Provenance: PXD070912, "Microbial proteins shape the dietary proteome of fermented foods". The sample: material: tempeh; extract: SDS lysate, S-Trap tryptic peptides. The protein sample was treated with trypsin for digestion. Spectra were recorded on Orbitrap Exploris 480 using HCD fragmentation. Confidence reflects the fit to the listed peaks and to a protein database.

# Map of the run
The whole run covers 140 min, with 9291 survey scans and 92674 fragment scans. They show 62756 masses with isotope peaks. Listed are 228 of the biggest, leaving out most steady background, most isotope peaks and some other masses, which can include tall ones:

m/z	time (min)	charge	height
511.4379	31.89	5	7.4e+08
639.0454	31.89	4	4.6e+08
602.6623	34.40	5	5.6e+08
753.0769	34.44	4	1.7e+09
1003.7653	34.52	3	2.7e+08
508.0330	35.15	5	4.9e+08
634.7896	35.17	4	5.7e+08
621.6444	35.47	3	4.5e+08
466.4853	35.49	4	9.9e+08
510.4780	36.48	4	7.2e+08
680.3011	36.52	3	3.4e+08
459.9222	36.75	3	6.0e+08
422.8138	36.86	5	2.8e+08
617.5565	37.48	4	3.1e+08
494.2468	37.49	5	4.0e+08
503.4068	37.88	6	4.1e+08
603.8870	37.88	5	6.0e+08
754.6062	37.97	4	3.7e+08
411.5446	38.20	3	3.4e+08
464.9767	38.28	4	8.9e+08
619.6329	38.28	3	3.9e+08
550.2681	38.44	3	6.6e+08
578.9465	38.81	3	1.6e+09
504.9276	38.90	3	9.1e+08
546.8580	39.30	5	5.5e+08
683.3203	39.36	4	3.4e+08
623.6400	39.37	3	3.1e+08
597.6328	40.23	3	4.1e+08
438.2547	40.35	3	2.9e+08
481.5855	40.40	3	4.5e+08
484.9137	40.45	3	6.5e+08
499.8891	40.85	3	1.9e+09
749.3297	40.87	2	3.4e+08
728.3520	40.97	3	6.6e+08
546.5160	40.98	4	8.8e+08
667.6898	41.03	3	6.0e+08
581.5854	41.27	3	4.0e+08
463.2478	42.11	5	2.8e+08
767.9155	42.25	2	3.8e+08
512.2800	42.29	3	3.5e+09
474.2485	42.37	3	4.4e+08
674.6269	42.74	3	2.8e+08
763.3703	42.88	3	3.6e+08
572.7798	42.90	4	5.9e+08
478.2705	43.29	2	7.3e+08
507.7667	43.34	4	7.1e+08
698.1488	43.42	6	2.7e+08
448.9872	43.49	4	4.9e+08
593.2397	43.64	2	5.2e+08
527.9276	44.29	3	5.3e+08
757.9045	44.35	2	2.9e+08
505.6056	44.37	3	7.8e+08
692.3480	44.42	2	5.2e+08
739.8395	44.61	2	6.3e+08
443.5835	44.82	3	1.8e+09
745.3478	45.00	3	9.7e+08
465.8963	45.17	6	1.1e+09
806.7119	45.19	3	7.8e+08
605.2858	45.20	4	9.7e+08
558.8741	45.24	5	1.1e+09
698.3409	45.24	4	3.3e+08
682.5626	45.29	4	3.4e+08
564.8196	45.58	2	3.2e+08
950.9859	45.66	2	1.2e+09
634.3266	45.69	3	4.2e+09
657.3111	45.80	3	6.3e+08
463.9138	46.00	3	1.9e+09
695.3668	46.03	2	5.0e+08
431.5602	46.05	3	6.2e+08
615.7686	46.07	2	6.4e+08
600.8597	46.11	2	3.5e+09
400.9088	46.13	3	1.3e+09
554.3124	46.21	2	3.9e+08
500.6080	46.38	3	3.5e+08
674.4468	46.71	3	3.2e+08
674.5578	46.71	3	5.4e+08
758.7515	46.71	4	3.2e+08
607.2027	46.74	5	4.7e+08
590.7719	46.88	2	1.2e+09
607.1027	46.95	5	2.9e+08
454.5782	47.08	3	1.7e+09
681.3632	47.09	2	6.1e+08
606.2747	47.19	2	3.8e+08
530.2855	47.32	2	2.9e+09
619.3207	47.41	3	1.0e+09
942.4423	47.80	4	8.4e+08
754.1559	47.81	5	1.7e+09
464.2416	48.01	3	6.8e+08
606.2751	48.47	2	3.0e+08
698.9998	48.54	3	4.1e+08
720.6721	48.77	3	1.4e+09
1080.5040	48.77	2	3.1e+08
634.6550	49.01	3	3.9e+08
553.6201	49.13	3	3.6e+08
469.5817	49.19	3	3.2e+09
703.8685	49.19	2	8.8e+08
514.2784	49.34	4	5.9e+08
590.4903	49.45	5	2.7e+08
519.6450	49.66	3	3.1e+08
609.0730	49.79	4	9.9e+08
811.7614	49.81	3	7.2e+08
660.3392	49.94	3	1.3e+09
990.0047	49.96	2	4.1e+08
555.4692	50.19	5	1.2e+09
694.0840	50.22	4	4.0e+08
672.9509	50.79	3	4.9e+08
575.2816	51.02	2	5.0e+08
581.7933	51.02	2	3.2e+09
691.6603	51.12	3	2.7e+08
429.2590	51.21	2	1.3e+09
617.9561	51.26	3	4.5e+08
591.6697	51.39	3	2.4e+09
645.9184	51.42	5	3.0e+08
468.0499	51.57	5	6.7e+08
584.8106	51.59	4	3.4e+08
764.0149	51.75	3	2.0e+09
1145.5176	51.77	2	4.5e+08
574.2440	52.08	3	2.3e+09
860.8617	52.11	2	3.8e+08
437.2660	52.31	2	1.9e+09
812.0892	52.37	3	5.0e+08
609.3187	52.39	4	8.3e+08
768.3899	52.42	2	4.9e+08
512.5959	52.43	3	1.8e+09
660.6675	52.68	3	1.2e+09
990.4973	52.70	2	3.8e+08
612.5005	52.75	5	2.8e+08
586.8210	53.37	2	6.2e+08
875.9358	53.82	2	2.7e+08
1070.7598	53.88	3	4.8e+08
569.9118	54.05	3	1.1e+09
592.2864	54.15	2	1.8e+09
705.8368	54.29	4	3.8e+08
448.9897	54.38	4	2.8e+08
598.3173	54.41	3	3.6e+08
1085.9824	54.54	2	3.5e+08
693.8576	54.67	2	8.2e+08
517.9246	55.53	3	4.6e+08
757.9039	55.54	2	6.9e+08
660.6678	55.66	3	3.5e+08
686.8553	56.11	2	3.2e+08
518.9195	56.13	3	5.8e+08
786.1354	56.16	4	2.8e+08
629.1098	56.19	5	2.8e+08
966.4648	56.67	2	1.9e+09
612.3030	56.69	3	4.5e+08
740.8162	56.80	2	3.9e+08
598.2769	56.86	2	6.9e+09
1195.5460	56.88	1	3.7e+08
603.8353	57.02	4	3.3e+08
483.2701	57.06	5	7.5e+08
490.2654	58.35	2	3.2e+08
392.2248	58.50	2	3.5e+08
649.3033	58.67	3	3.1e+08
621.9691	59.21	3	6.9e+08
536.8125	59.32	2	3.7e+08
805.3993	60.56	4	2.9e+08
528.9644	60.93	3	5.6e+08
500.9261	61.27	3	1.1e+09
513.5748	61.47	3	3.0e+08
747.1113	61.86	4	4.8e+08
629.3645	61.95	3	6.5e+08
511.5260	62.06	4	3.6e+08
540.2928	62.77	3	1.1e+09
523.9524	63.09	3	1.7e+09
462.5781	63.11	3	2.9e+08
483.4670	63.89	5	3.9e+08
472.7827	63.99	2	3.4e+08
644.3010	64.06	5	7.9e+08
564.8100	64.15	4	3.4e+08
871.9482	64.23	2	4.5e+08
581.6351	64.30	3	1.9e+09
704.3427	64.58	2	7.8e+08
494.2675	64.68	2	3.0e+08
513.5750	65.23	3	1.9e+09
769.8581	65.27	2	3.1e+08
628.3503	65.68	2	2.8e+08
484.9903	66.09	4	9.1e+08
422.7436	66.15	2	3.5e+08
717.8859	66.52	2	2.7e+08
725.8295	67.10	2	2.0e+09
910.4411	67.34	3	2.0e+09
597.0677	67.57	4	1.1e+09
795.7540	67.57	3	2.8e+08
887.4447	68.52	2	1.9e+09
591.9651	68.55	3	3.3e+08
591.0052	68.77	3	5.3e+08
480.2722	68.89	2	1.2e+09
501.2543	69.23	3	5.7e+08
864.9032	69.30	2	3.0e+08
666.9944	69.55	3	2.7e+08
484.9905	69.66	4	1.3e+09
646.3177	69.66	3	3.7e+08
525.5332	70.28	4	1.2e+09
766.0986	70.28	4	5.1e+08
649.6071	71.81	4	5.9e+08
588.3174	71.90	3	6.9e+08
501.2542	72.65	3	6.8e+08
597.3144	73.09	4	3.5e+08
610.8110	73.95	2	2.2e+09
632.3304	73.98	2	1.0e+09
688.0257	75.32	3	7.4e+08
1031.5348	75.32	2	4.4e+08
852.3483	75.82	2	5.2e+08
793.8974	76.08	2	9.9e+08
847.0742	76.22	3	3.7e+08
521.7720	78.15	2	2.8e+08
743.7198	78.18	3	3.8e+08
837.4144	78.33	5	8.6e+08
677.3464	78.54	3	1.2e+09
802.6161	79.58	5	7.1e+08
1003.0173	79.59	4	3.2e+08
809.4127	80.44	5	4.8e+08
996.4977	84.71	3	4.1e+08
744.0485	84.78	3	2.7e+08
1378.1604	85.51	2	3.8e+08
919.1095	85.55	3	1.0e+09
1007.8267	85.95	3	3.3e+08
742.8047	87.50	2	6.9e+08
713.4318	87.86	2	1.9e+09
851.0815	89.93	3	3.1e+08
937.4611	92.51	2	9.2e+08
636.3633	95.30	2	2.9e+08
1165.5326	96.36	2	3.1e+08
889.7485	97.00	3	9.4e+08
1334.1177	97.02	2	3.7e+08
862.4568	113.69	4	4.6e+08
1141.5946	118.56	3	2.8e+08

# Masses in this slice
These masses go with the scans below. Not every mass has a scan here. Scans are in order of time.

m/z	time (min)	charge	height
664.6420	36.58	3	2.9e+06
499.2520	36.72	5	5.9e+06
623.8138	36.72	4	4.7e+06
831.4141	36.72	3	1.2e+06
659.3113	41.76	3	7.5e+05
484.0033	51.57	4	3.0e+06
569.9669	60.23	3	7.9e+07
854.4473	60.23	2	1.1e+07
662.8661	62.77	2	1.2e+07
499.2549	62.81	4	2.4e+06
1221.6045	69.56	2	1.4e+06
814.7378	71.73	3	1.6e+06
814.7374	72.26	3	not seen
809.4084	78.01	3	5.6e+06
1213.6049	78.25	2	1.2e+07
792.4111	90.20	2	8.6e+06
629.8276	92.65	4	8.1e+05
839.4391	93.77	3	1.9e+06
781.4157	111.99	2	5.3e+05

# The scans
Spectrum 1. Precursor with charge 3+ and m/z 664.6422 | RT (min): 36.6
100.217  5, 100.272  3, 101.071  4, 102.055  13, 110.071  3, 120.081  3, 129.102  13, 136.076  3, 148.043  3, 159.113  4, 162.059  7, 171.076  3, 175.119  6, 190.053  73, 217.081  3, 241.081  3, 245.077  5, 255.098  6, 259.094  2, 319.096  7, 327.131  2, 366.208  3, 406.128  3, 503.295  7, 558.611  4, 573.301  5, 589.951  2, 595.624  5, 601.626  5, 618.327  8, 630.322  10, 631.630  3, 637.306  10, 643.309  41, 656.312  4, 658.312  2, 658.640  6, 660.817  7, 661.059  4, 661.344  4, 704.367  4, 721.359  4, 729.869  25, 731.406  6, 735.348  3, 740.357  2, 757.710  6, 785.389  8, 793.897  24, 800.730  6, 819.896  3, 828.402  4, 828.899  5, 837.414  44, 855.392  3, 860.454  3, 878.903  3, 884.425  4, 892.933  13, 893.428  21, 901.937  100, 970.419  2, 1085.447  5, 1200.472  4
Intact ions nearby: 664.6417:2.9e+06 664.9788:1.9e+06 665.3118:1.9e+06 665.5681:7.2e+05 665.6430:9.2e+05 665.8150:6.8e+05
Potential peptides:
1. (+42.01)-M(+15.99)ESQQANREELDEKAR (0.99)
Fragment matches: 101.071 -> immonium Q; 102.055 -> immonium E; 162.059 -> a1; 175.119 -> y1; 190.053 -> b1; 217.081 -> internal-ES; 241.081 -> internal-EE-H2O; 245.077 -> internal-DE; 255.098 -> b2-CH4SO; 259.094 -> internal-EE; 319.096 -> b2; 366.208 -> y6++; 406.128 -> b3; 503.295 -> y4; 558.611 -> y14+++; 573.301 -> y9++; 601.626 -> y15+++; 618.327 -> y5; 630.322 -> y10++; 643.309 -> precursor-CH4SO+++; 658.640 -> precursor-H2O+++; 721.359 -> y12-NH3++; 729.869 -> y12++; 731.406 -> y6; 785.389 -> y13-NH3++; 793.897 -> y13++; 828.402 -> y14-H2O++; 828.899 -> y14-NH3++; 837.414 -> y14++; 860.454 -> y7; 892.933 -> y15-H2O++; 893.428 -> y15-NH3++; 901.937 -> y15++

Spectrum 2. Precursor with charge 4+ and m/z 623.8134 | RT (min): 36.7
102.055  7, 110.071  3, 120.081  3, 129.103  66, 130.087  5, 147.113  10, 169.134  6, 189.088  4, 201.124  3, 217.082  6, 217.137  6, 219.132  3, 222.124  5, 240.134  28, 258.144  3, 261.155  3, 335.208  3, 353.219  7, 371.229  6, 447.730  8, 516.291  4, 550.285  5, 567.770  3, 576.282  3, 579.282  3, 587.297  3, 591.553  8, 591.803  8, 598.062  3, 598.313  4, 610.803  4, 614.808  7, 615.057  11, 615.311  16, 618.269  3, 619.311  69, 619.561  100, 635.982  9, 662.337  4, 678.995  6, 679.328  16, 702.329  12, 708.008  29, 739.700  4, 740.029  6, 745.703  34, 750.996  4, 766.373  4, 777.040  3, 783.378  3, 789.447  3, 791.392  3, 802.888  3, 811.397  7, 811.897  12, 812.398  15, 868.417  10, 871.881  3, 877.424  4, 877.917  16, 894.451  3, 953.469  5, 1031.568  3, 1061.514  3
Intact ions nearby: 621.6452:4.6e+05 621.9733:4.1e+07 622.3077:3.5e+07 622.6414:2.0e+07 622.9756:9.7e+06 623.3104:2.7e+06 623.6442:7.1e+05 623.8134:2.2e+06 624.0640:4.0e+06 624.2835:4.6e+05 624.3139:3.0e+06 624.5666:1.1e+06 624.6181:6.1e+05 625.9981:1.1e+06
Potential peptides:
1. EKLSEGLGFKHDQESKESTTNK (0.99)
Fragment matches: 102.055 -> a1; 110.071 -> immonium H; 120.081 -> immonium F; 129.103 -> y1-H2O; 130.087 -> y1-NH3; 147.113 -> y1; 189.088 -> internal-ST; 201.124 -> internal-LS; 217.082 -> internal-SE; 240.134 -> b2-H2O; 258.144 -> b2; 261.155 -> y2; 353.219 -> b3-H2O; 371.229 -> b3; 447.730 -> y8++; 550.285 -> y5; 567.770 -> y10-NH3++; 576.282 -> y10++; 579.282 -> y15+++; 587.297 -> b5; 591.553 -> y21++++; 591.803 -> y21++++ M+1; 619.311 -> precursor-H2O++++; 619.561 -> precursor-NH3++++; 635.982 -> y17+++; 662.337 -> b12-H2O++; 678.995 -> y18+++; 679.328 -> y6; 702.329 -> y12++; 708.008 -> y19+++; 745.703 -> y20+++; 766.373 -> y13++; 791.392 -> b14-NH3++; 868.417 -> y15++; 877.424 -> y8-NH3; 894.451 -> y8; 953.469 -> y17++; 1061.514 -> y19++

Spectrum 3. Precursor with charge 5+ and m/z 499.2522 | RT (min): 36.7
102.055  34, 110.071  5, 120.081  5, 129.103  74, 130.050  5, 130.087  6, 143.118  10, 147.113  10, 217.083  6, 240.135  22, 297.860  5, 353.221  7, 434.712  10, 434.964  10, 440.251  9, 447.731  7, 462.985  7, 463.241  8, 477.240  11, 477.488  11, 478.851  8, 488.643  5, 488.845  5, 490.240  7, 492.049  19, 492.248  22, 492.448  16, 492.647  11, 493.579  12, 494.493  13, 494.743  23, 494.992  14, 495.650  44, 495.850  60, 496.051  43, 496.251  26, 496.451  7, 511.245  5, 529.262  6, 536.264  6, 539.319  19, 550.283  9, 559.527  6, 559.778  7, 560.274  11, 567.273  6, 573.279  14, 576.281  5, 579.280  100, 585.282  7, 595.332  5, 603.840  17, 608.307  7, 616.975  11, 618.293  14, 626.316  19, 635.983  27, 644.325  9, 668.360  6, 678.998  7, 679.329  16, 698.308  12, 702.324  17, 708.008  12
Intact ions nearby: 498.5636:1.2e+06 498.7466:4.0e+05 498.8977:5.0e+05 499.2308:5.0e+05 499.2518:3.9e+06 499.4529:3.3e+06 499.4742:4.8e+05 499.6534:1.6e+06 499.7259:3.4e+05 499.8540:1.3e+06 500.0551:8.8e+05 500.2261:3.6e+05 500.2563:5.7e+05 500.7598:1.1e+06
The same neutral mass as scan 2, in a different charge state and at about the same time. Shared peaks include scan 2's y6, y8++, y10++, y12++, y15+++, y17+++, y18+++ and y19+++.
Potential peptides:
1. EKLSEGLGFKHDQESKESTTNK (0.99)
Fragment matches: 102.055 -> a1; 110.071 -> immonium H; 120.081 -> immonium F; 129.103 -> y1-H2O; 130.087 -> y1-NH3; 147.113 -> y1; 217.083 -> internal-SE; 240.135 -> b2-H2O; 353.221 -> b3-H2O; 440.251 -> b4-H2O; 447.731 -> y8++; 495.650 -> precursor-H2O^5; 495.850 -> precursor-NH3^5; 496.051 -> precursor-NH3^5 M+1; 496.251 -> precursor-NH3^5 M+2; 496.451 -> precursor-NH3^5 M+3; 511.245 -> y13+++; 550.283 -> y5; 560.274 -> y14+++; 567.273 -> y10-H2O++; 576.281 -> y10++; 579.280 -> y15+++; 616.975 -> y16+++; 626.316 -> b6-H2O; 635.983 -> y17+++; 644.325 -> b6; 678.998 -> y18+++; 679.329 -> y6; 702.324 -> y12++; 708.008 -> y19+++

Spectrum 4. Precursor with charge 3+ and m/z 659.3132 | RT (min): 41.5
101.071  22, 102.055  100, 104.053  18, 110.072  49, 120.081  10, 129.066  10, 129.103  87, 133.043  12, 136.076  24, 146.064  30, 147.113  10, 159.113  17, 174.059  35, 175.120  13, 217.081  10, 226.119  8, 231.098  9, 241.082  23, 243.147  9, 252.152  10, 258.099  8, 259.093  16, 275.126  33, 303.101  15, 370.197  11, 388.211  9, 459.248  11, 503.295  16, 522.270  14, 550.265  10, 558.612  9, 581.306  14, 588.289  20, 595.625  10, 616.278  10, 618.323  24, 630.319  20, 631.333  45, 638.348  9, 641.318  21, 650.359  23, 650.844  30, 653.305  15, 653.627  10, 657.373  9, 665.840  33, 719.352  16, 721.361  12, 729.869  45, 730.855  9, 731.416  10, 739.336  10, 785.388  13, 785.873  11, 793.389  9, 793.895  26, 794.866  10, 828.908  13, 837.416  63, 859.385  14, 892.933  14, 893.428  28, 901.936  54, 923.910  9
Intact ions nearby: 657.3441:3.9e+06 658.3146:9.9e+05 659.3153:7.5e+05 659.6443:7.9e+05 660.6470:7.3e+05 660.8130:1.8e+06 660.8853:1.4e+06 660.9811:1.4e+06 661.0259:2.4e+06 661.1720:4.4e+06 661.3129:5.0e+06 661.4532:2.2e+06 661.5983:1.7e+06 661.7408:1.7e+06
Compared with scan 1, this peptide measures about 15.99 Da lighter. Shared peaks include scan 1's y4, y5, y10++, y12++, y13++, y14++, y14+++ and y15++. Moved by the same mass: scan 1's b2 to 303.101.
Potential peptides:
1. (+42.01)-MESQQANREELDEKAR (0.99)
Fragment matches: 101.071 -> immonium Q; 102.055 -> immonium E; 104.053 -> immonium M; 146.064 -> a1; 174.059 -> b1; 175.120 -> y1; 243.147 -> y4-H2O++; 252.152 -> y4++; 303.101 -> b2; 503.295 -> y4; 558.612 -> y14+++; 618.323 -> y5; 630.319 -> y10++; 653.305 -> precursor-H2O+++; 665.840 -> y11++; 721.361 -> y12-NH3++; 729.869 -> y12++; 785.388 -> y13-NH3++; 793.895 -> y13++; 828.908 -> y14-NH3++; 837.416 -> y14++; 892.933 -> y15-H2O++; 893.428 -> y15-NH3++; 901.936 -> y15++

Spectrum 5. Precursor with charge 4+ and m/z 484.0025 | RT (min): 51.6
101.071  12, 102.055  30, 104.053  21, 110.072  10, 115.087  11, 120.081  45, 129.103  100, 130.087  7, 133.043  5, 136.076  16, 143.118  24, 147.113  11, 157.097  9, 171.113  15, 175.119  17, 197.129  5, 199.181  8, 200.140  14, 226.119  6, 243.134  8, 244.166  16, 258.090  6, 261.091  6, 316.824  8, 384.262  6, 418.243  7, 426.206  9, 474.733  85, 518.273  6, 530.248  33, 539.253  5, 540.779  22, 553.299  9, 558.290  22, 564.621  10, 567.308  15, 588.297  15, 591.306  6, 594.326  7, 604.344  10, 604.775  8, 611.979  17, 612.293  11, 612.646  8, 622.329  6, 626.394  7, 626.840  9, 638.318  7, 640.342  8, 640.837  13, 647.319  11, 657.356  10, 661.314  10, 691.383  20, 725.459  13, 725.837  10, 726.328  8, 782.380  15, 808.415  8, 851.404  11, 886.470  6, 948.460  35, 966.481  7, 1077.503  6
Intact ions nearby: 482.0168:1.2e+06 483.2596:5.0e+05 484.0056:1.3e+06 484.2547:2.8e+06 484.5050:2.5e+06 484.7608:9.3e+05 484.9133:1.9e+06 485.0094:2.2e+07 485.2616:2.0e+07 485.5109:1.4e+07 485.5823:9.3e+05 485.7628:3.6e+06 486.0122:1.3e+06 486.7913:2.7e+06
Potential peptides:
1. VAAKLELMEPC(+57.02)SSVKDR (0.99)
Fragment matches: 102.055 -> immonium E; 104.053 -> immonium M; 133.043 -> immonium C(cam); 143.118 -> a2; 171.113 -> b2; 175.119 -> y1; 200.140 -> internal-AK; 243.134 -> internal-LE; 258.090 -> internal-PC(+57.02); 261.091 -> internal-ME; 316.824 -> y8+++; 384.262 -> internal-AAKL; 418.243 -> y3; 426.206 -> y7++; 474.733 -> y8++; 530.248 -> y9-H2O++; 539.253 -> y9++; 564.621 -> y14+++; 588.297 -> y15+++; 604.344 -> y5; 604.775 -> y10++; 611.979 -> y16+++; 661.314 -> y11++; 725.459 -> b7; 725.837 -> y12++; 782.380 -> y13++; 851.404 -> y7; 948.460 -> y8; 1077.503 -> y9

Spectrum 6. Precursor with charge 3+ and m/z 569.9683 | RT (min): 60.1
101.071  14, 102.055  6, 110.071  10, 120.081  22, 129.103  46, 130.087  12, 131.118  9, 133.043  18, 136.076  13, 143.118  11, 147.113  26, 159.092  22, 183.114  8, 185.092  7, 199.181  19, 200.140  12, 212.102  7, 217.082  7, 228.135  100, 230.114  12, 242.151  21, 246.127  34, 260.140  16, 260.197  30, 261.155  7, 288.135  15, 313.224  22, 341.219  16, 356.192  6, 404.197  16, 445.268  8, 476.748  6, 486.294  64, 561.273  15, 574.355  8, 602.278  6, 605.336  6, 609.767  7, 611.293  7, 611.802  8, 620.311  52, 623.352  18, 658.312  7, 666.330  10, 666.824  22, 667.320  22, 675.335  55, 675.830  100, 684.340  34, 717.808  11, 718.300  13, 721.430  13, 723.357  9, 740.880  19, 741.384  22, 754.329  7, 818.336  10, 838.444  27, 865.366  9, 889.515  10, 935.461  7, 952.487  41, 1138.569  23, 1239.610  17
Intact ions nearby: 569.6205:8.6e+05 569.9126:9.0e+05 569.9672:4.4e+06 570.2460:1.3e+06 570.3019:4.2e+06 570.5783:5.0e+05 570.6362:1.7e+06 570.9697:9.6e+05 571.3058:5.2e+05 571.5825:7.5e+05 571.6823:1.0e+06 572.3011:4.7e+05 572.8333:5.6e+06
Potential peptides:
1. GGLIQTWNSQHPELK (0.99)
Fragment matches: 101.071 -> immonium Q; 102.055 -> immonium E; 110.071 -> immonium H; 129.103 -> y1-H2O; 130.087 -> y1-NH3; 147.113 -> y1; 159.092 -> immonium W; 200.140 -> a3; 212.102 -> internal-QT-H2O; 228.135 -> b3; 230.114 -> internal-QT; 242.151 -> internal-IQ; 260.140 -> internal-TW-CO; 260.197 -> y2; 288.135 -> internal-TW; 313.224 -> a4; 341.219 -> b4; 476.748 -> y8++; 486.294 -> y4; 561.273 -> y9-NH3++; 605.336 -> y5-H2O; 611.802 -> b11++; 620.311 -> y10++; 623.352 -> y5; 675.335 -> y11-H2O++; 675.830 -> y11-NH3++; 684.340 -> y11++; 740.880 -> y12++; 741.384 -> y12++ M+1; 838.444 -> y7; 935.461 -> y8-NH3; 952.487 -> y8; 1138.569 -> y9; 1239.610 -> y10

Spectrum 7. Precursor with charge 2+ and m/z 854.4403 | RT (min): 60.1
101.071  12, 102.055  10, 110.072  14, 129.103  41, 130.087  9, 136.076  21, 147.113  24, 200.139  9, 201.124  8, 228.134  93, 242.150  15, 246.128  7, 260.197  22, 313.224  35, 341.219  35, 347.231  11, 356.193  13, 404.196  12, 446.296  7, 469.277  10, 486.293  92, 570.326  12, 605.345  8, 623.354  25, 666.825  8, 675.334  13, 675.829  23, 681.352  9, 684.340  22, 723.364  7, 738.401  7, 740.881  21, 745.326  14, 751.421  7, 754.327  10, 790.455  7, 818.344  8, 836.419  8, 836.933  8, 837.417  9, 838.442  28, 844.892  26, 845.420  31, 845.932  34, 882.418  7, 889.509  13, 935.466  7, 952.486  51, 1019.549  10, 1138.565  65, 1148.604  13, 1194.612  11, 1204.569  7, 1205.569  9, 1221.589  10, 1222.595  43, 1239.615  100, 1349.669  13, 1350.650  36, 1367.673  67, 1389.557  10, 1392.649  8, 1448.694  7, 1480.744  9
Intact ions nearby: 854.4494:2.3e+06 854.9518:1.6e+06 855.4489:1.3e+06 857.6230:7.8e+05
Same neutral mass as scan 6, in a different charge state and at about the same time. Shared peaks include that scan's y4, y5, y7, y8, y9, y10, y11++ and y12++.
Potential peptides:
1. GGLIQTWNSQHPELK (0.99)
Fragment matches: 101.071 -> immonium Q; 102.055 -> immonium E; 110.072 -> immonium H; 129.103 -> y1-H2O; 130.087 -> y1-NH3; 147.113 -> y1; 200.139 -> a3; 228.134 -> b3; 242.150 -> internal-IQ; 260.197 -> y2; 313.224 -> a4; 341.219 -> b4; 469.277 -> b5; 486.293 -> y4; 570.326 -> b6; 605.345 -> y5-H2O; 623.354 -> y5; 675.334 -> y11-H2O++; 675.829 -> y11-NH3++; 684.340 -> y11++; 738.401 -> b7-H2O; 740.881 -> y12++; 838.442 -> y7; 845.932 -> precursor-NH3++; 935.466 -> y8-NH3; 952.486 -> y8; 1138.565 -> y9; 1205.569 -> b11-NH3; 1222.595 -> b11; 1239.615 -> y10; 1349.669 -> y11-H2O; 1350.650 -> y11-NH3; 1367.673 -> y11; 1448.694 -> b13; 1480.744 -> y12

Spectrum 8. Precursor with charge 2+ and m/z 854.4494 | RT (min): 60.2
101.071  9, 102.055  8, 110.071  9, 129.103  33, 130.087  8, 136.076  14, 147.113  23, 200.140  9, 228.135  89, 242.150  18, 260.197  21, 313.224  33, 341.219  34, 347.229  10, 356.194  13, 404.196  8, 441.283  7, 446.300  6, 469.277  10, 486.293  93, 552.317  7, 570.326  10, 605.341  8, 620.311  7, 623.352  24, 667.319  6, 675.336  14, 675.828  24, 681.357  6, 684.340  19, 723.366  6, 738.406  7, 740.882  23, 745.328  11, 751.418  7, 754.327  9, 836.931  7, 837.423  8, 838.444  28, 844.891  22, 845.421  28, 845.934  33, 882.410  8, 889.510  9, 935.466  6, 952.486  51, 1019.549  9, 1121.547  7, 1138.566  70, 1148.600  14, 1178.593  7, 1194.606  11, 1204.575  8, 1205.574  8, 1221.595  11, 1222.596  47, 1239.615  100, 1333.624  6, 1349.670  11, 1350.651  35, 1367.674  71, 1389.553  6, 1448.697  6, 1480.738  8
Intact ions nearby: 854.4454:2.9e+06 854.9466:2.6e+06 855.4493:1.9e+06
Same neutral mass as scan 6, at another charge and at about the same time. The peaks in common include scan 6's y5, y7, y8, y9, y10, y10++, y11++ and y12++.
Potential peptides:
1. GGLIQTWNSQHPELK (0.99)
Fragment matches: 101.071 -> immonium Q; 102.055 -> immonium E; 110.071 -> immonium H; 129.103 -> y1-H2O; 130.087 -> y1-NH3; 147.113 -> y1; 200.140 -> a3; 228.135 -> b3; 242.150 -> internal-IQ; 260.197 -> y2; 313.224 -> a4; 341.219 -> b4; 441.283 -> a5; 469.277 -> b5; 486.293 -> y4; 552.317 -> b6-H2O; 570.326 -> b6; 605.341 -> y5-H2O; 620.311 -> y10++; 623.352 -> y5; 675.336 -> y11-H2O++; 675.828 -> y11-NH3++; 684.340 -> y11++; 740.882 -> y12++; 751.418 -> y6; 838.444 -> y7; 845.934 -> precursor-NH3++; 935.466 -> y8-NH3; 952.486 -> y8; 1121.547 -> y9-NH3; 1138.566 -> y9; 1194.606 -> a11; 1205.574 -> b11-NH3; 1221.595 -> y10-H2O; 1222.596 -> b11; 1239.615 -> y10; 1349.670 -> y11-H2O; 1350.651 -> y11-NH3; 1367.674 -> y11; 1448.697 -> b13

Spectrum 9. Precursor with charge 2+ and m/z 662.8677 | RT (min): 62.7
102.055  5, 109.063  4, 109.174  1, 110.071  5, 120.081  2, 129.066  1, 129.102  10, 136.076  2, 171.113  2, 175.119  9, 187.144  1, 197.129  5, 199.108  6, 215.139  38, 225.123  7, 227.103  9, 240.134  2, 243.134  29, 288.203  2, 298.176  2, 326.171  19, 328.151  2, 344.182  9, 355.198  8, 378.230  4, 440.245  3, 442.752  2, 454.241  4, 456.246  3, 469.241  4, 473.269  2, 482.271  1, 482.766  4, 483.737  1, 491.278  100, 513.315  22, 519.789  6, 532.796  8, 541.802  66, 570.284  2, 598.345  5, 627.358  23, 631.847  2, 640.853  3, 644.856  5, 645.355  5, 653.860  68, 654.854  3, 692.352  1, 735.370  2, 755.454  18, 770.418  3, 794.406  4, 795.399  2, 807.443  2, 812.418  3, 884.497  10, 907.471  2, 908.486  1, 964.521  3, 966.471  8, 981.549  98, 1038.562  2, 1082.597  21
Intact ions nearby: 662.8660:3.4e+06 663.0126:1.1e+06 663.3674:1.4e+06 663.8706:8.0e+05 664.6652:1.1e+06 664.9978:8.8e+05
Potential peptides:
1. EITPEKNPQLR (0.99)
Fragment matches: 102.055 -> a1; 171.113 -> internal-TP-CO; 175.119 -> y1; 199.108 -> internal-TP; 215.139 -> a2; 225.123 -> b2-H2O; 227.103 -> internal-PE; 243.134 -> b2; 288.203 -> y2; 326.171 -> b3-H2O; 328.151 -> internal-TPE; 344.182 -> b3; 355.198 -> internal-PEK; 378.230 -> y6++; 442.752 -> y7++; 456.246 -> internal-TPEK; 469.241 -> internal-PEKN; 482.271 -> y8-H2O++; 482.766 -> y8-NH3++; 491.278 -> y8++; 513.315 -> y4; 532.796 -> y9-H2O++; 541.802 -> y9++; 570.284 -> b5; 598.345 -> y10++; 627.358 -> y5; 653.860 -> precursor-H2O++; 755.454 -> y6; 794.406 -> b7-H2O; 812.418 -> b7; 884.497 -> y7; 964.521 -> y8-NH3; 981.549 -> y8; 1082.597 -> y9

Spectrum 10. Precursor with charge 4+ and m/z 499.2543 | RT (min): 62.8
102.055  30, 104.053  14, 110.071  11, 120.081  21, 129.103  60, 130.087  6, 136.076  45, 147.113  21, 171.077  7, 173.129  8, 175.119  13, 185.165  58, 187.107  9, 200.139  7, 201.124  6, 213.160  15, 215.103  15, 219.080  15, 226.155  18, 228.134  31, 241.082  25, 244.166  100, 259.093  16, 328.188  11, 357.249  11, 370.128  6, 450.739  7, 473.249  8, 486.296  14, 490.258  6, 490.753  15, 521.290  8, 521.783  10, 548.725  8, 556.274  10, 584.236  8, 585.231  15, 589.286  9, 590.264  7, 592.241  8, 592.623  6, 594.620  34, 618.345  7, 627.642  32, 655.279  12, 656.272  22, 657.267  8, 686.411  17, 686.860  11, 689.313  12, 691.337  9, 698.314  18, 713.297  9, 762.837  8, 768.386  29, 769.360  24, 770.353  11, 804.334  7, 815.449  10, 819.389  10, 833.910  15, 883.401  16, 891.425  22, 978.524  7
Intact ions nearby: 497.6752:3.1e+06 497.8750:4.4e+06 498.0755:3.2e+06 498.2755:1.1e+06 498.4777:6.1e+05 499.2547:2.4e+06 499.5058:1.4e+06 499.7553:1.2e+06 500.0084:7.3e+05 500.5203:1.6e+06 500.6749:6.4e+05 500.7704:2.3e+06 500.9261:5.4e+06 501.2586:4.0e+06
Potential peptides:
1. LVDMYKEHYESIEIPK (0.99)
Fragment matches: 102.055 -> immonium E; 104.053 -> immonium M; 110.071 -> immonium H; 129.103 -> y1-H2O; 130.087 -> y1-NH3; 136.076 -> immonium Y; 147.113 -> y1; 173.129 -> internal-SI-CO; 185.165 -> a2; 187.107 -> internal-VD-CO; 201.124 -> internal-SI; 213.160 -> b2; 215.103 -> internal-VD; 226.155 -> y2-H2O; 244.166 -> y2; 328.188 -> b3; 357.249 -> y3; 486.296 -> y4; 556.274 -> y13+++; 594.620 -> y14+++; 627.642 -> y15+++; 686.411 -> y6; 686.860 -> y11++; 689.313 -> b11-H2O++; 698.314 -> b11++; 768.386 -> y12++; 815.449 -> y7; 819.389 -> b13++; 833.910 -> y13++; 891.425 -> y14++; 978.524 -> y8

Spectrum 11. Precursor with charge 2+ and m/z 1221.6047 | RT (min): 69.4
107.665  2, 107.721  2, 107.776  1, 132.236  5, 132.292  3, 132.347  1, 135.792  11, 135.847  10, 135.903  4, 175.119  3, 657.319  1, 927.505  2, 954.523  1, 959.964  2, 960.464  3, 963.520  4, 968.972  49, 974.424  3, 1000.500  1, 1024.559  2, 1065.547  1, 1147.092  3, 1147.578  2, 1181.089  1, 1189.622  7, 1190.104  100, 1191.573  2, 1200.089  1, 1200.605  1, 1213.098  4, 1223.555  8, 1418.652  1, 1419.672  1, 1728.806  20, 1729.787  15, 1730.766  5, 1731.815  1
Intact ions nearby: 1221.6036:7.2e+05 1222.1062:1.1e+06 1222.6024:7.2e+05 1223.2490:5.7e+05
Potential peptides:
1. (+42.01)-AAEM(+15.99)ERESLITEAPNAPVTAQR (0.60)
Fragment matches: 175.119 -> y1; 1024.559 -> y10; 1213.098 -> precursor-NH3++; 1418.652 -> b12

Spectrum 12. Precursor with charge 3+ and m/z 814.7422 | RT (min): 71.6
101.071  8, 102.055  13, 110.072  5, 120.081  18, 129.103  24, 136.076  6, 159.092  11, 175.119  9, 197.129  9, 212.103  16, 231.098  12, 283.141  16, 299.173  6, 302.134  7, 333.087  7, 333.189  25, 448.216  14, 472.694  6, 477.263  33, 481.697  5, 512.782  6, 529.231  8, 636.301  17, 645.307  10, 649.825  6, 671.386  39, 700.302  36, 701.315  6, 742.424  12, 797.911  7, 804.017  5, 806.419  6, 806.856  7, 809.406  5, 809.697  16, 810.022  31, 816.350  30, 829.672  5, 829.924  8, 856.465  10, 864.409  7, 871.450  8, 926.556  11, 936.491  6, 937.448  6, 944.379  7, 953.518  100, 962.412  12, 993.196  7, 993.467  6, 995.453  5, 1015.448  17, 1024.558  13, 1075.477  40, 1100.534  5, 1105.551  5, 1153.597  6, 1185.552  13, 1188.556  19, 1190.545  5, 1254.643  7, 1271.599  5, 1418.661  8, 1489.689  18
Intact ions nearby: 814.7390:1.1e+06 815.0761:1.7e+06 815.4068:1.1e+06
Potential peptides:
1. (+42.01)-AAEM(+15.99)ERESLITEAPNAPVTAQR (0.90)
Fragment matches: 101.071 -> immonium Q; 102.055 -> immonium E; 175.119 -> y1; 197.129 -> internal-PV; 212.103 -> internal-PN; 231.098 -> internal-TE; 283.141 -> internal-APN; 302.134 -> internal-TEA; 472.694 -> b8-H2O++; 477.263 -> y9++; 481.697 -> b8++; 512.782 -> y10++; 529.231 -> b9-H2O++; 636.301 -> b11-H2O++; 645.307 -> b11++; 671.386 -> y6; 701.315 -> b12-NH3++; 742.424 -> y7; 856.465 -> y8; 936.491 -> y9-NH3; 944.379 -> b8-H2O; 953.518 -> y9; 1024.558 -> y10; 1075.477 -> b9; 1153.597 -> y11; 1188.556 -> b10; 1254.643 -> y12; 1271.599 -> b11-H2O; 1418.661 -> b12; 1489.689 -> b13

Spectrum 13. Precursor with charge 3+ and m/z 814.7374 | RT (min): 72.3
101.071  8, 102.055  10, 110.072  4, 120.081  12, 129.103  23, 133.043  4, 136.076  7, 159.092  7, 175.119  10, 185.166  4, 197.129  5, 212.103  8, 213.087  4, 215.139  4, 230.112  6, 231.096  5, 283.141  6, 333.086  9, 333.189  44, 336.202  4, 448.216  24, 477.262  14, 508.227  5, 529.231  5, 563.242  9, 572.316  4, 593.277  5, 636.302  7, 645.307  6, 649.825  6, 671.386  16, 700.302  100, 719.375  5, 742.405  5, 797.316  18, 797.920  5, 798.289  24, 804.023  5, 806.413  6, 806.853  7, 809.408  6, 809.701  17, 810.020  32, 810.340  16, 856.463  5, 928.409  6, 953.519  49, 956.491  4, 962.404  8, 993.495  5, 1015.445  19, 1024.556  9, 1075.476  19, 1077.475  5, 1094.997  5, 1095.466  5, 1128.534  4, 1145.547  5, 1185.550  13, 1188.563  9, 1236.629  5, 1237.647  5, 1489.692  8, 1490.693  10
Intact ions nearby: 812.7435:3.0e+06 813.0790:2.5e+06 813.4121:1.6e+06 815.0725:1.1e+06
Same precursor as scan 12. Shared peaks include scan 12's b11++, b13, y1, y6, y8, y9, y9++ and y10.
Potential peptides:
1. (+42.01)-AAEM(+15.99)ERESLITEAPNAPVTAQR (0.90)
Fragment matches: 101.071 -> immonium Q; 102.055 -> immonium E; 175.119 -> y1; 283.141 -> internal-APN; 477.262 -> y9++; 529.231 -> b9-H2O++; 636.302 -> b11-H2O++; 645.307 -> b11++; 671.386 -> y6; 856.463 -> y8; 953.519 -> y9; 1024.556 -> y10; 1075.476 -> b9; 1188.563 -> b10; 1236.629 -> y12-H2O; 1489.692 -> b13; 1490.693 -> b13 M+1

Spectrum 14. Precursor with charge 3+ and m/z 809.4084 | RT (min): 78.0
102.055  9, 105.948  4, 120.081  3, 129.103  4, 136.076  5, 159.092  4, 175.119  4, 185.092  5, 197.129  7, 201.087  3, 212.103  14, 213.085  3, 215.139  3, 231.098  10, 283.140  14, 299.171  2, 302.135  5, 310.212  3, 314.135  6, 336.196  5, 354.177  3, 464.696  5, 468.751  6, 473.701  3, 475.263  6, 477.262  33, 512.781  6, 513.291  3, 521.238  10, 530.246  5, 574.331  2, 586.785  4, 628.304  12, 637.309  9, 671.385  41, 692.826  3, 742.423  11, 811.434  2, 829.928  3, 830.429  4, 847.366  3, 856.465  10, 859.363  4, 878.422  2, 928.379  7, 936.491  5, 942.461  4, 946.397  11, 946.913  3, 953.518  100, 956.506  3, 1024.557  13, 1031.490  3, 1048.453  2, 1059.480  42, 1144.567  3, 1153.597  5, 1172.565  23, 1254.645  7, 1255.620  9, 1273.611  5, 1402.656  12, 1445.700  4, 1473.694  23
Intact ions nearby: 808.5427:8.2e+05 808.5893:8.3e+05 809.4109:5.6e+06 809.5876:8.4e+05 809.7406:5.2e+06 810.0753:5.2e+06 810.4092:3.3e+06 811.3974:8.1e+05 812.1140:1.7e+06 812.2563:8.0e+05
Compared with scan 13, this peptide measures about 15.99 Da lighter. The peaks in common include that scan's y1, y6, y8, y9, y9++ and y10. Shifted by that mass, divided by the ion's charge: scan 13's b9 to 1059.480, b10 to 1172.565, b11++ to 637.309, b13 to 1473.694.
Potential peptides:
1. (+42.01)-AAEMERESLITEAPNAPVTAQR (0.99)
Fragment matches: 102.055 -> immonium E; 175.119 -> y1; 185.092 -> b2; 197.129 -> internal-PV; 201.087 -> internal-AE; 212.103 -> internal-PN; 213.085 -> internal-TE-H2O; 215.139 -> internal-IT; 231.098 -> internal-TE; 283.140 -> internal-APN; 302.135 -> internal-TEA; 314.135 -> b3; 336.196 -> y6++; 354.177 -> internal-APNA; 464.696 -> b8-H2O++; 468.751 -> y9-NH3++; 473.701 -> b8++; 475.263 -> y4; 477.262 -> y9++; 512.781 -> y10++; 521.238 -> b9-H2O++; 530.246 -> b9++; 574.331 -> y5; 586.785 -> b10++; 628.304 -> b11-H2O++; 637.309 -> b11++; 671.385 -> y6; 692.826 -> b12-H2O++; 742.423 -> y7; 856.465 -> y8; 859.363 -> b7; 878.422 -> b16++; 928.379 -> b8-H2O; 936.491 -> y9-NH3; 946.397 -> b8; 953.518 -> y9; 1024.557 -> y10; 1031.490 -> a9; 1059.480 -> b9; 1144.567 -> a10; 1153.597 -> y11; 1172.565 -> b10; 1254.645 -> y12; 1273.611 -> b11; 1402.656 -> b12; 1445.700 -> a13; 1473.694 -> b13

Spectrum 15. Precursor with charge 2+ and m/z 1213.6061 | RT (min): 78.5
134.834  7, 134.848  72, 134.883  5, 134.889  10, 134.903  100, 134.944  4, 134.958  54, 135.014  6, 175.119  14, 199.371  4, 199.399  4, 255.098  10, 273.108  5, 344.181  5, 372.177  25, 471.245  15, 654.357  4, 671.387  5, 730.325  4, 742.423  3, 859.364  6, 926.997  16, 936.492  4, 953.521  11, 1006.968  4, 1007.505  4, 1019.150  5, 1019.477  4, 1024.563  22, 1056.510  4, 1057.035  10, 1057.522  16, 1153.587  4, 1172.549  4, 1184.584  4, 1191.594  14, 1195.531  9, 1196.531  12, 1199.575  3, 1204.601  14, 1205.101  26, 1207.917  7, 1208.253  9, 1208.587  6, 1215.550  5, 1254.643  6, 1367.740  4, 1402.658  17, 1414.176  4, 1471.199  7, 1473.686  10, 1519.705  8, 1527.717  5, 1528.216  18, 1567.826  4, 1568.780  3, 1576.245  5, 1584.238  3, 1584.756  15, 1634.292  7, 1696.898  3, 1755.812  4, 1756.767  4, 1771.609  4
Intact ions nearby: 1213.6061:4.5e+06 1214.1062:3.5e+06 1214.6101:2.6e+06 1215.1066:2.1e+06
The same neutral mass as scan 14, at another charge and at about the same time. Shared peaks include that scan's b13, y1, y6, y7, y9, y10, y11 and y12.
Potential peptides:
1. (+42.01)-AAEMERESLITEAPNAPVTAQR (0.99)
Fragment matches: 175.119 -> y1; 344.181 -> internal-ITE; 654.357 -> y6-NH3; 671.387 -> y6; 730.325 -> b6; 742.423 -> y7; 859.364 -> b7; 926.997 -> y17++; 936.492 -> y9-NH3; 953.521 -> y9; 1024.563 -> y10; 1057.035 -> y19++; 1153.587 -> y11; 1172.549 -> b10; 1204.601 -> precursor-H2O++; 1205.101 -> precursor-NH3++; 1254.643 -> y12; 1367.740 -> y13; 1402.658 -> b12; 1473.686 -> b13; 1567.826 -> y15; 1696.898 -> y16; 1755.812 -> b16

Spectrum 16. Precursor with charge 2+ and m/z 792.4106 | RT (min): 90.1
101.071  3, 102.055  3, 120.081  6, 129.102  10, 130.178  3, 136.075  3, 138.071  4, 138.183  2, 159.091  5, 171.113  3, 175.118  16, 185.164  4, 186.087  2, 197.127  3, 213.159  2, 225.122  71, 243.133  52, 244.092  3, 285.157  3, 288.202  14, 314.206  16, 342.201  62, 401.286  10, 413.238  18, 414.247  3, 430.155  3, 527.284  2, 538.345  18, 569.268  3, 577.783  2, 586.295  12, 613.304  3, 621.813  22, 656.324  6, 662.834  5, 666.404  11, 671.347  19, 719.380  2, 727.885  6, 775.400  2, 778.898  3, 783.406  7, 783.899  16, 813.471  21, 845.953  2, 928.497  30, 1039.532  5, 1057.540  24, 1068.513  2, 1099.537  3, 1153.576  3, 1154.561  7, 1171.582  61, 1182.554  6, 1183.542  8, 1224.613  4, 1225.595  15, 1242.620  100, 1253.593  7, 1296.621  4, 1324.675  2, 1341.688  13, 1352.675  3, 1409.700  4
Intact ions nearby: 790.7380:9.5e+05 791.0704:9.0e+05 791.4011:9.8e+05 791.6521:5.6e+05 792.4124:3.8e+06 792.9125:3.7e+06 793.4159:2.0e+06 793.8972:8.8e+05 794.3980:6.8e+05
Potential peptides:
1. (+42.01)-SLVANEDFQHILR (0.99)
Fragment matches: 101.071 -> immonium Q; 102.055 -> a1; 120.081 -> immonium F; 171.113 -> internal-VA; 175.118 -> y1; 185.164 -> internal-LV-CO; 186.087 -> internal-AN; 213.159 -> internal-LV; 225.122 -> b2-H2O; 243.133 -> b2; 244.092 -> internal-NE; 285.157 -> internal-VAN; 288.202 -> y2; 314.206 -> a3; 342.201 -> b3; 401.286 -> y3; 413.238 -> b4; 430.155 -> internal-ANED; 527.284 -> b5; 538.345 -> y4; 577.783 -> y9-NH3++; 586.295 -> y9++; 613.304 -> y10-NH3++; 621.813 -> y10++; 656.324 -> b6; 662.834 -> y11-NH3++; 666.404 -> y5; 671.347 -> y11++; 719.380 -> y12-NH3++; 727.885 -> y12++; 783.406 -> precursor-H2O++; 783.899 -> precursor-NH3++; 813.471 -> y6; 928.497 -> y7; 1039.532 -> y8-H2O; 1057.540 -> y8; 1153.576 -> y9-H2O; 1154.561 -> y9-NH3; 1171.582 -> y9; 1183.542 -> b10; 1224.613 -> y10-H2O; 1225.595 -> y10-NH3; 1242.620 -> y10; 1296.621 -> b11; 1341.688 -> y11; 1409.700 -> b12

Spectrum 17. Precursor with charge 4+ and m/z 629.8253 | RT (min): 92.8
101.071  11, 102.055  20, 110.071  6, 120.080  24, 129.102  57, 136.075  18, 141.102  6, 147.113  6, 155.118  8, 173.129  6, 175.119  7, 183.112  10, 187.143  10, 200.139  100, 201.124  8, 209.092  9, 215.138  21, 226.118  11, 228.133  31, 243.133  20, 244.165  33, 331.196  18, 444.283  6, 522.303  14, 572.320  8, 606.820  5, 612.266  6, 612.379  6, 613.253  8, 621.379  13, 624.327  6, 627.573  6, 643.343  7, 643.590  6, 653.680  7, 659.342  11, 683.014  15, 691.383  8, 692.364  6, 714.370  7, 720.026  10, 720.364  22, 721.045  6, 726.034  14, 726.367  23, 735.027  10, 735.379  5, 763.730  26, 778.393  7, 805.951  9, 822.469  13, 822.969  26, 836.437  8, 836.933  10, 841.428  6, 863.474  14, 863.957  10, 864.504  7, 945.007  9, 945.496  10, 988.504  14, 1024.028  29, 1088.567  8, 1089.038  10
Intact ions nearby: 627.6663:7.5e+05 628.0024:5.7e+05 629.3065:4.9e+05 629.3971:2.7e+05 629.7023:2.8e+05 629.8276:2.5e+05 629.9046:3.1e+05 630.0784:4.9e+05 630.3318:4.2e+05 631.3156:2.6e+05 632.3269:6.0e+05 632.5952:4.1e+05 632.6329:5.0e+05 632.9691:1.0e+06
Potential peptides:
1. NILEASYDTKFEEINKVLFSR (0.90)
Fragment matches: 102.055 -> immonium E; 120.080 -> immonium F; 136.075 -> immonium Y; 175.119 -> y1; 200.139 -> a2; 215.138 -> internal-LE-CO; 228.133 -> b2; 243.133 -> internal-LE; 522.303 -> y4; 621.379 -> y5; 659.342 -> y16+++; 683.014 -> y17+++; 691.383 -> y11++; 726.034 -> y18+++; 726.367 -> y18+++ M+1; 763.730 -> y19+++; 805.951 -> y13++; 863.474 -> y14++; 945.007 -> y15++; 988.504 -> y16++; 1024.028 -> y17++; 1088.567 -> y18++

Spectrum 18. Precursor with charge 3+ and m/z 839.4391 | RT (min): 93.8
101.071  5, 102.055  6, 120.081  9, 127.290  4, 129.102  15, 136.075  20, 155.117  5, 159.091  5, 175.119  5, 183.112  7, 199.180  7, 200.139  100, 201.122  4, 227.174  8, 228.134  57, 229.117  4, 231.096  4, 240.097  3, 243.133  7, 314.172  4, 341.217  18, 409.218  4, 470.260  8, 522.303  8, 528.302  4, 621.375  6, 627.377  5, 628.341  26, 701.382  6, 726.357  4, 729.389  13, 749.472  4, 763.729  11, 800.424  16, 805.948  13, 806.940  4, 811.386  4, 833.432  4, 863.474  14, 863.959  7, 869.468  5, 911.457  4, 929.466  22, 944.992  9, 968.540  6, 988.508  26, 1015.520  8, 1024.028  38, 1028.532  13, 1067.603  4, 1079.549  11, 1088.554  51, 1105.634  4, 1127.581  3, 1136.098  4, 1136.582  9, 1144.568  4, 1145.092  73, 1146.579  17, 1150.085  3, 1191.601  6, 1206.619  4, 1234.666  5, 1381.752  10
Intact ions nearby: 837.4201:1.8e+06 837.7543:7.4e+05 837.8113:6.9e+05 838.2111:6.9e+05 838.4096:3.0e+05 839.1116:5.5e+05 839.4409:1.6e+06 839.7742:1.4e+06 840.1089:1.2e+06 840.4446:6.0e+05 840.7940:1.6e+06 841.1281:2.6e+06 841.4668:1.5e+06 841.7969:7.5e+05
The same neutral mass as scan 17, in a different charge state. The peaks in common include scan 17's y4, y5, y13++, y15++, y16++, y17++, y18++ and y19+++.
Potential peptides:
1. NILEASYDTKFEEINKVLFSR (0.99)
Fragment matches: 102.055 -> immonium E; 120.081 -> immonium F; 136.075 -> immonium Y; 175.119 -> y1; 199.180 -> internal-IL-CO; 200.139 -> a2; 227.174 -> internal-IL; 228.134 -> b2; 243.133 -> internal-LE; 314.172 -> internal-LEA; 341.217 -> b3; 409.218 -> y3; 470.260 -> b4; 522.303 -> y4; 621.375 -> y5; 749.472 -> y6; 763.729 -> y19+++; 805.948 -> y13++; 833.432 -> precursor-H2O+++; 944.992 -> y15++; 988.508 -> y16++; 1015.520 -> y17-NH3++; 1024.028 -> y17++; 1079.549 -> y18-H2O++; 1088.554 -> y18++; 1105.634 -> y9; 1136.582 -> y19-NH3++; 1145.092 -> y19++; 1234.666 -> y10; 1381.752 -> y11

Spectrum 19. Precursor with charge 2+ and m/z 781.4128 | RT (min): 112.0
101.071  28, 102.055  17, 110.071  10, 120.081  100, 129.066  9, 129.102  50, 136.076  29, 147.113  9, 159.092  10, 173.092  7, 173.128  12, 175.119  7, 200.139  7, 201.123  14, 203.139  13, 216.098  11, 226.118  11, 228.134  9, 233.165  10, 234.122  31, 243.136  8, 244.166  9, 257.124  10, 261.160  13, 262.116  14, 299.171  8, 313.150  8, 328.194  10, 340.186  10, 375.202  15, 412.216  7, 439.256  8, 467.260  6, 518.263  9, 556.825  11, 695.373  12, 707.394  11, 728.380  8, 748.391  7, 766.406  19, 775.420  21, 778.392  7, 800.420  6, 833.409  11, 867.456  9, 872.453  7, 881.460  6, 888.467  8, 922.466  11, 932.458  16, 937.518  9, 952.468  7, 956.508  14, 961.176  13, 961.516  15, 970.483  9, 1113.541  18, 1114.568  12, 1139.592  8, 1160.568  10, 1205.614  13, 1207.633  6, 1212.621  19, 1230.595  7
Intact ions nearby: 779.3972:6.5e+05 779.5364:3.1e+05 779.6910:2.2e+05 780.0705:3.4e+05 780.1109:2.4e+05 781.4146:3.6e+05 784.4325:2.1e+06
Potential peptides:
1. AGQPIEVAPSYVFLA (0.99)
Fragment matches: 101.071 -> a2; 102.055 -> immonium E; 120.081 -> immonium F; 129.066 -> b2; 136.076 -> immonium Y; 203.139 -> y2; 257.124 -> b3; 340.186 -> internal-PIE; 439.256 -> internal-PIEV; 467.260 -> b5; 695.373 -> b7; 748.391 -> b8-H2O; 766.406 -> b8; 867.456 -> y8; 1113.541 -> b11; 1212.621 -> b12

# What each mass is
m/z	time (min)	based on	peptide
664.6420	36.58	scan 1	(+42.01)-M(+15.99)ESQQANREELDEKAR
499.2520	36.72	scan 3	EKLSEGLGFKHDQESKESTTNK
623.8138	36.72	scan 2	EKLSEGLGFKHDQESKESTTNK
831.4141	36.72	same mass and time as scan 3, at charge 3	EKLSEGLGFKHDQESKESTTNK
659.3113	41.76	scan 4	(+42.01)-MESQQANREELDEKAR
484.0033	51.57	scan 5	VAAKLELMEPC(+57.02)SSVKDR
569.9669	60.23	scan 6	GGLIQTWNSQHPELK
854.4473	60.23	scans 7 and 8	GGLIQTWNSQHPELK
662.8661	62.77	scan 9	EITPEKNPQLR
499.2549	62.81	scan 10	LVDMYKEHYESIEIPK
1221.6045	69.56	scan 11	(+42.01)-AAEM(+15.99)ERESLITEAPNAPVTAQR (uncertain)
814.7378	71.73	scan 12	(+42.01)-AAEM(+15.99)ERESLITEAPNAPVTAQR
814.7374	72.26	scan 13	(+42.01)-AAEM(+15.99)ERESLITEAPNAPVTAQR
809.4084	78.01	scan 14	(+42.01)-AAEMERESLITEAPNAPVTAQR
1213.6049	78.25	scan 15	(+42.01)-AAEMERESLITEAPNAPVTAQR
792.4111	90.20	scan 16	(+42.01)-SLVANEDFQHILR
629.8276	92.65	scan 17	NILEASYDTKFEEINKVLFSR
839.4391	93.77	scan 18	NILEASYDTKFEEINKVLFSR
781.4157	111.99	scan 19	AGQPIEVAPSYVFLA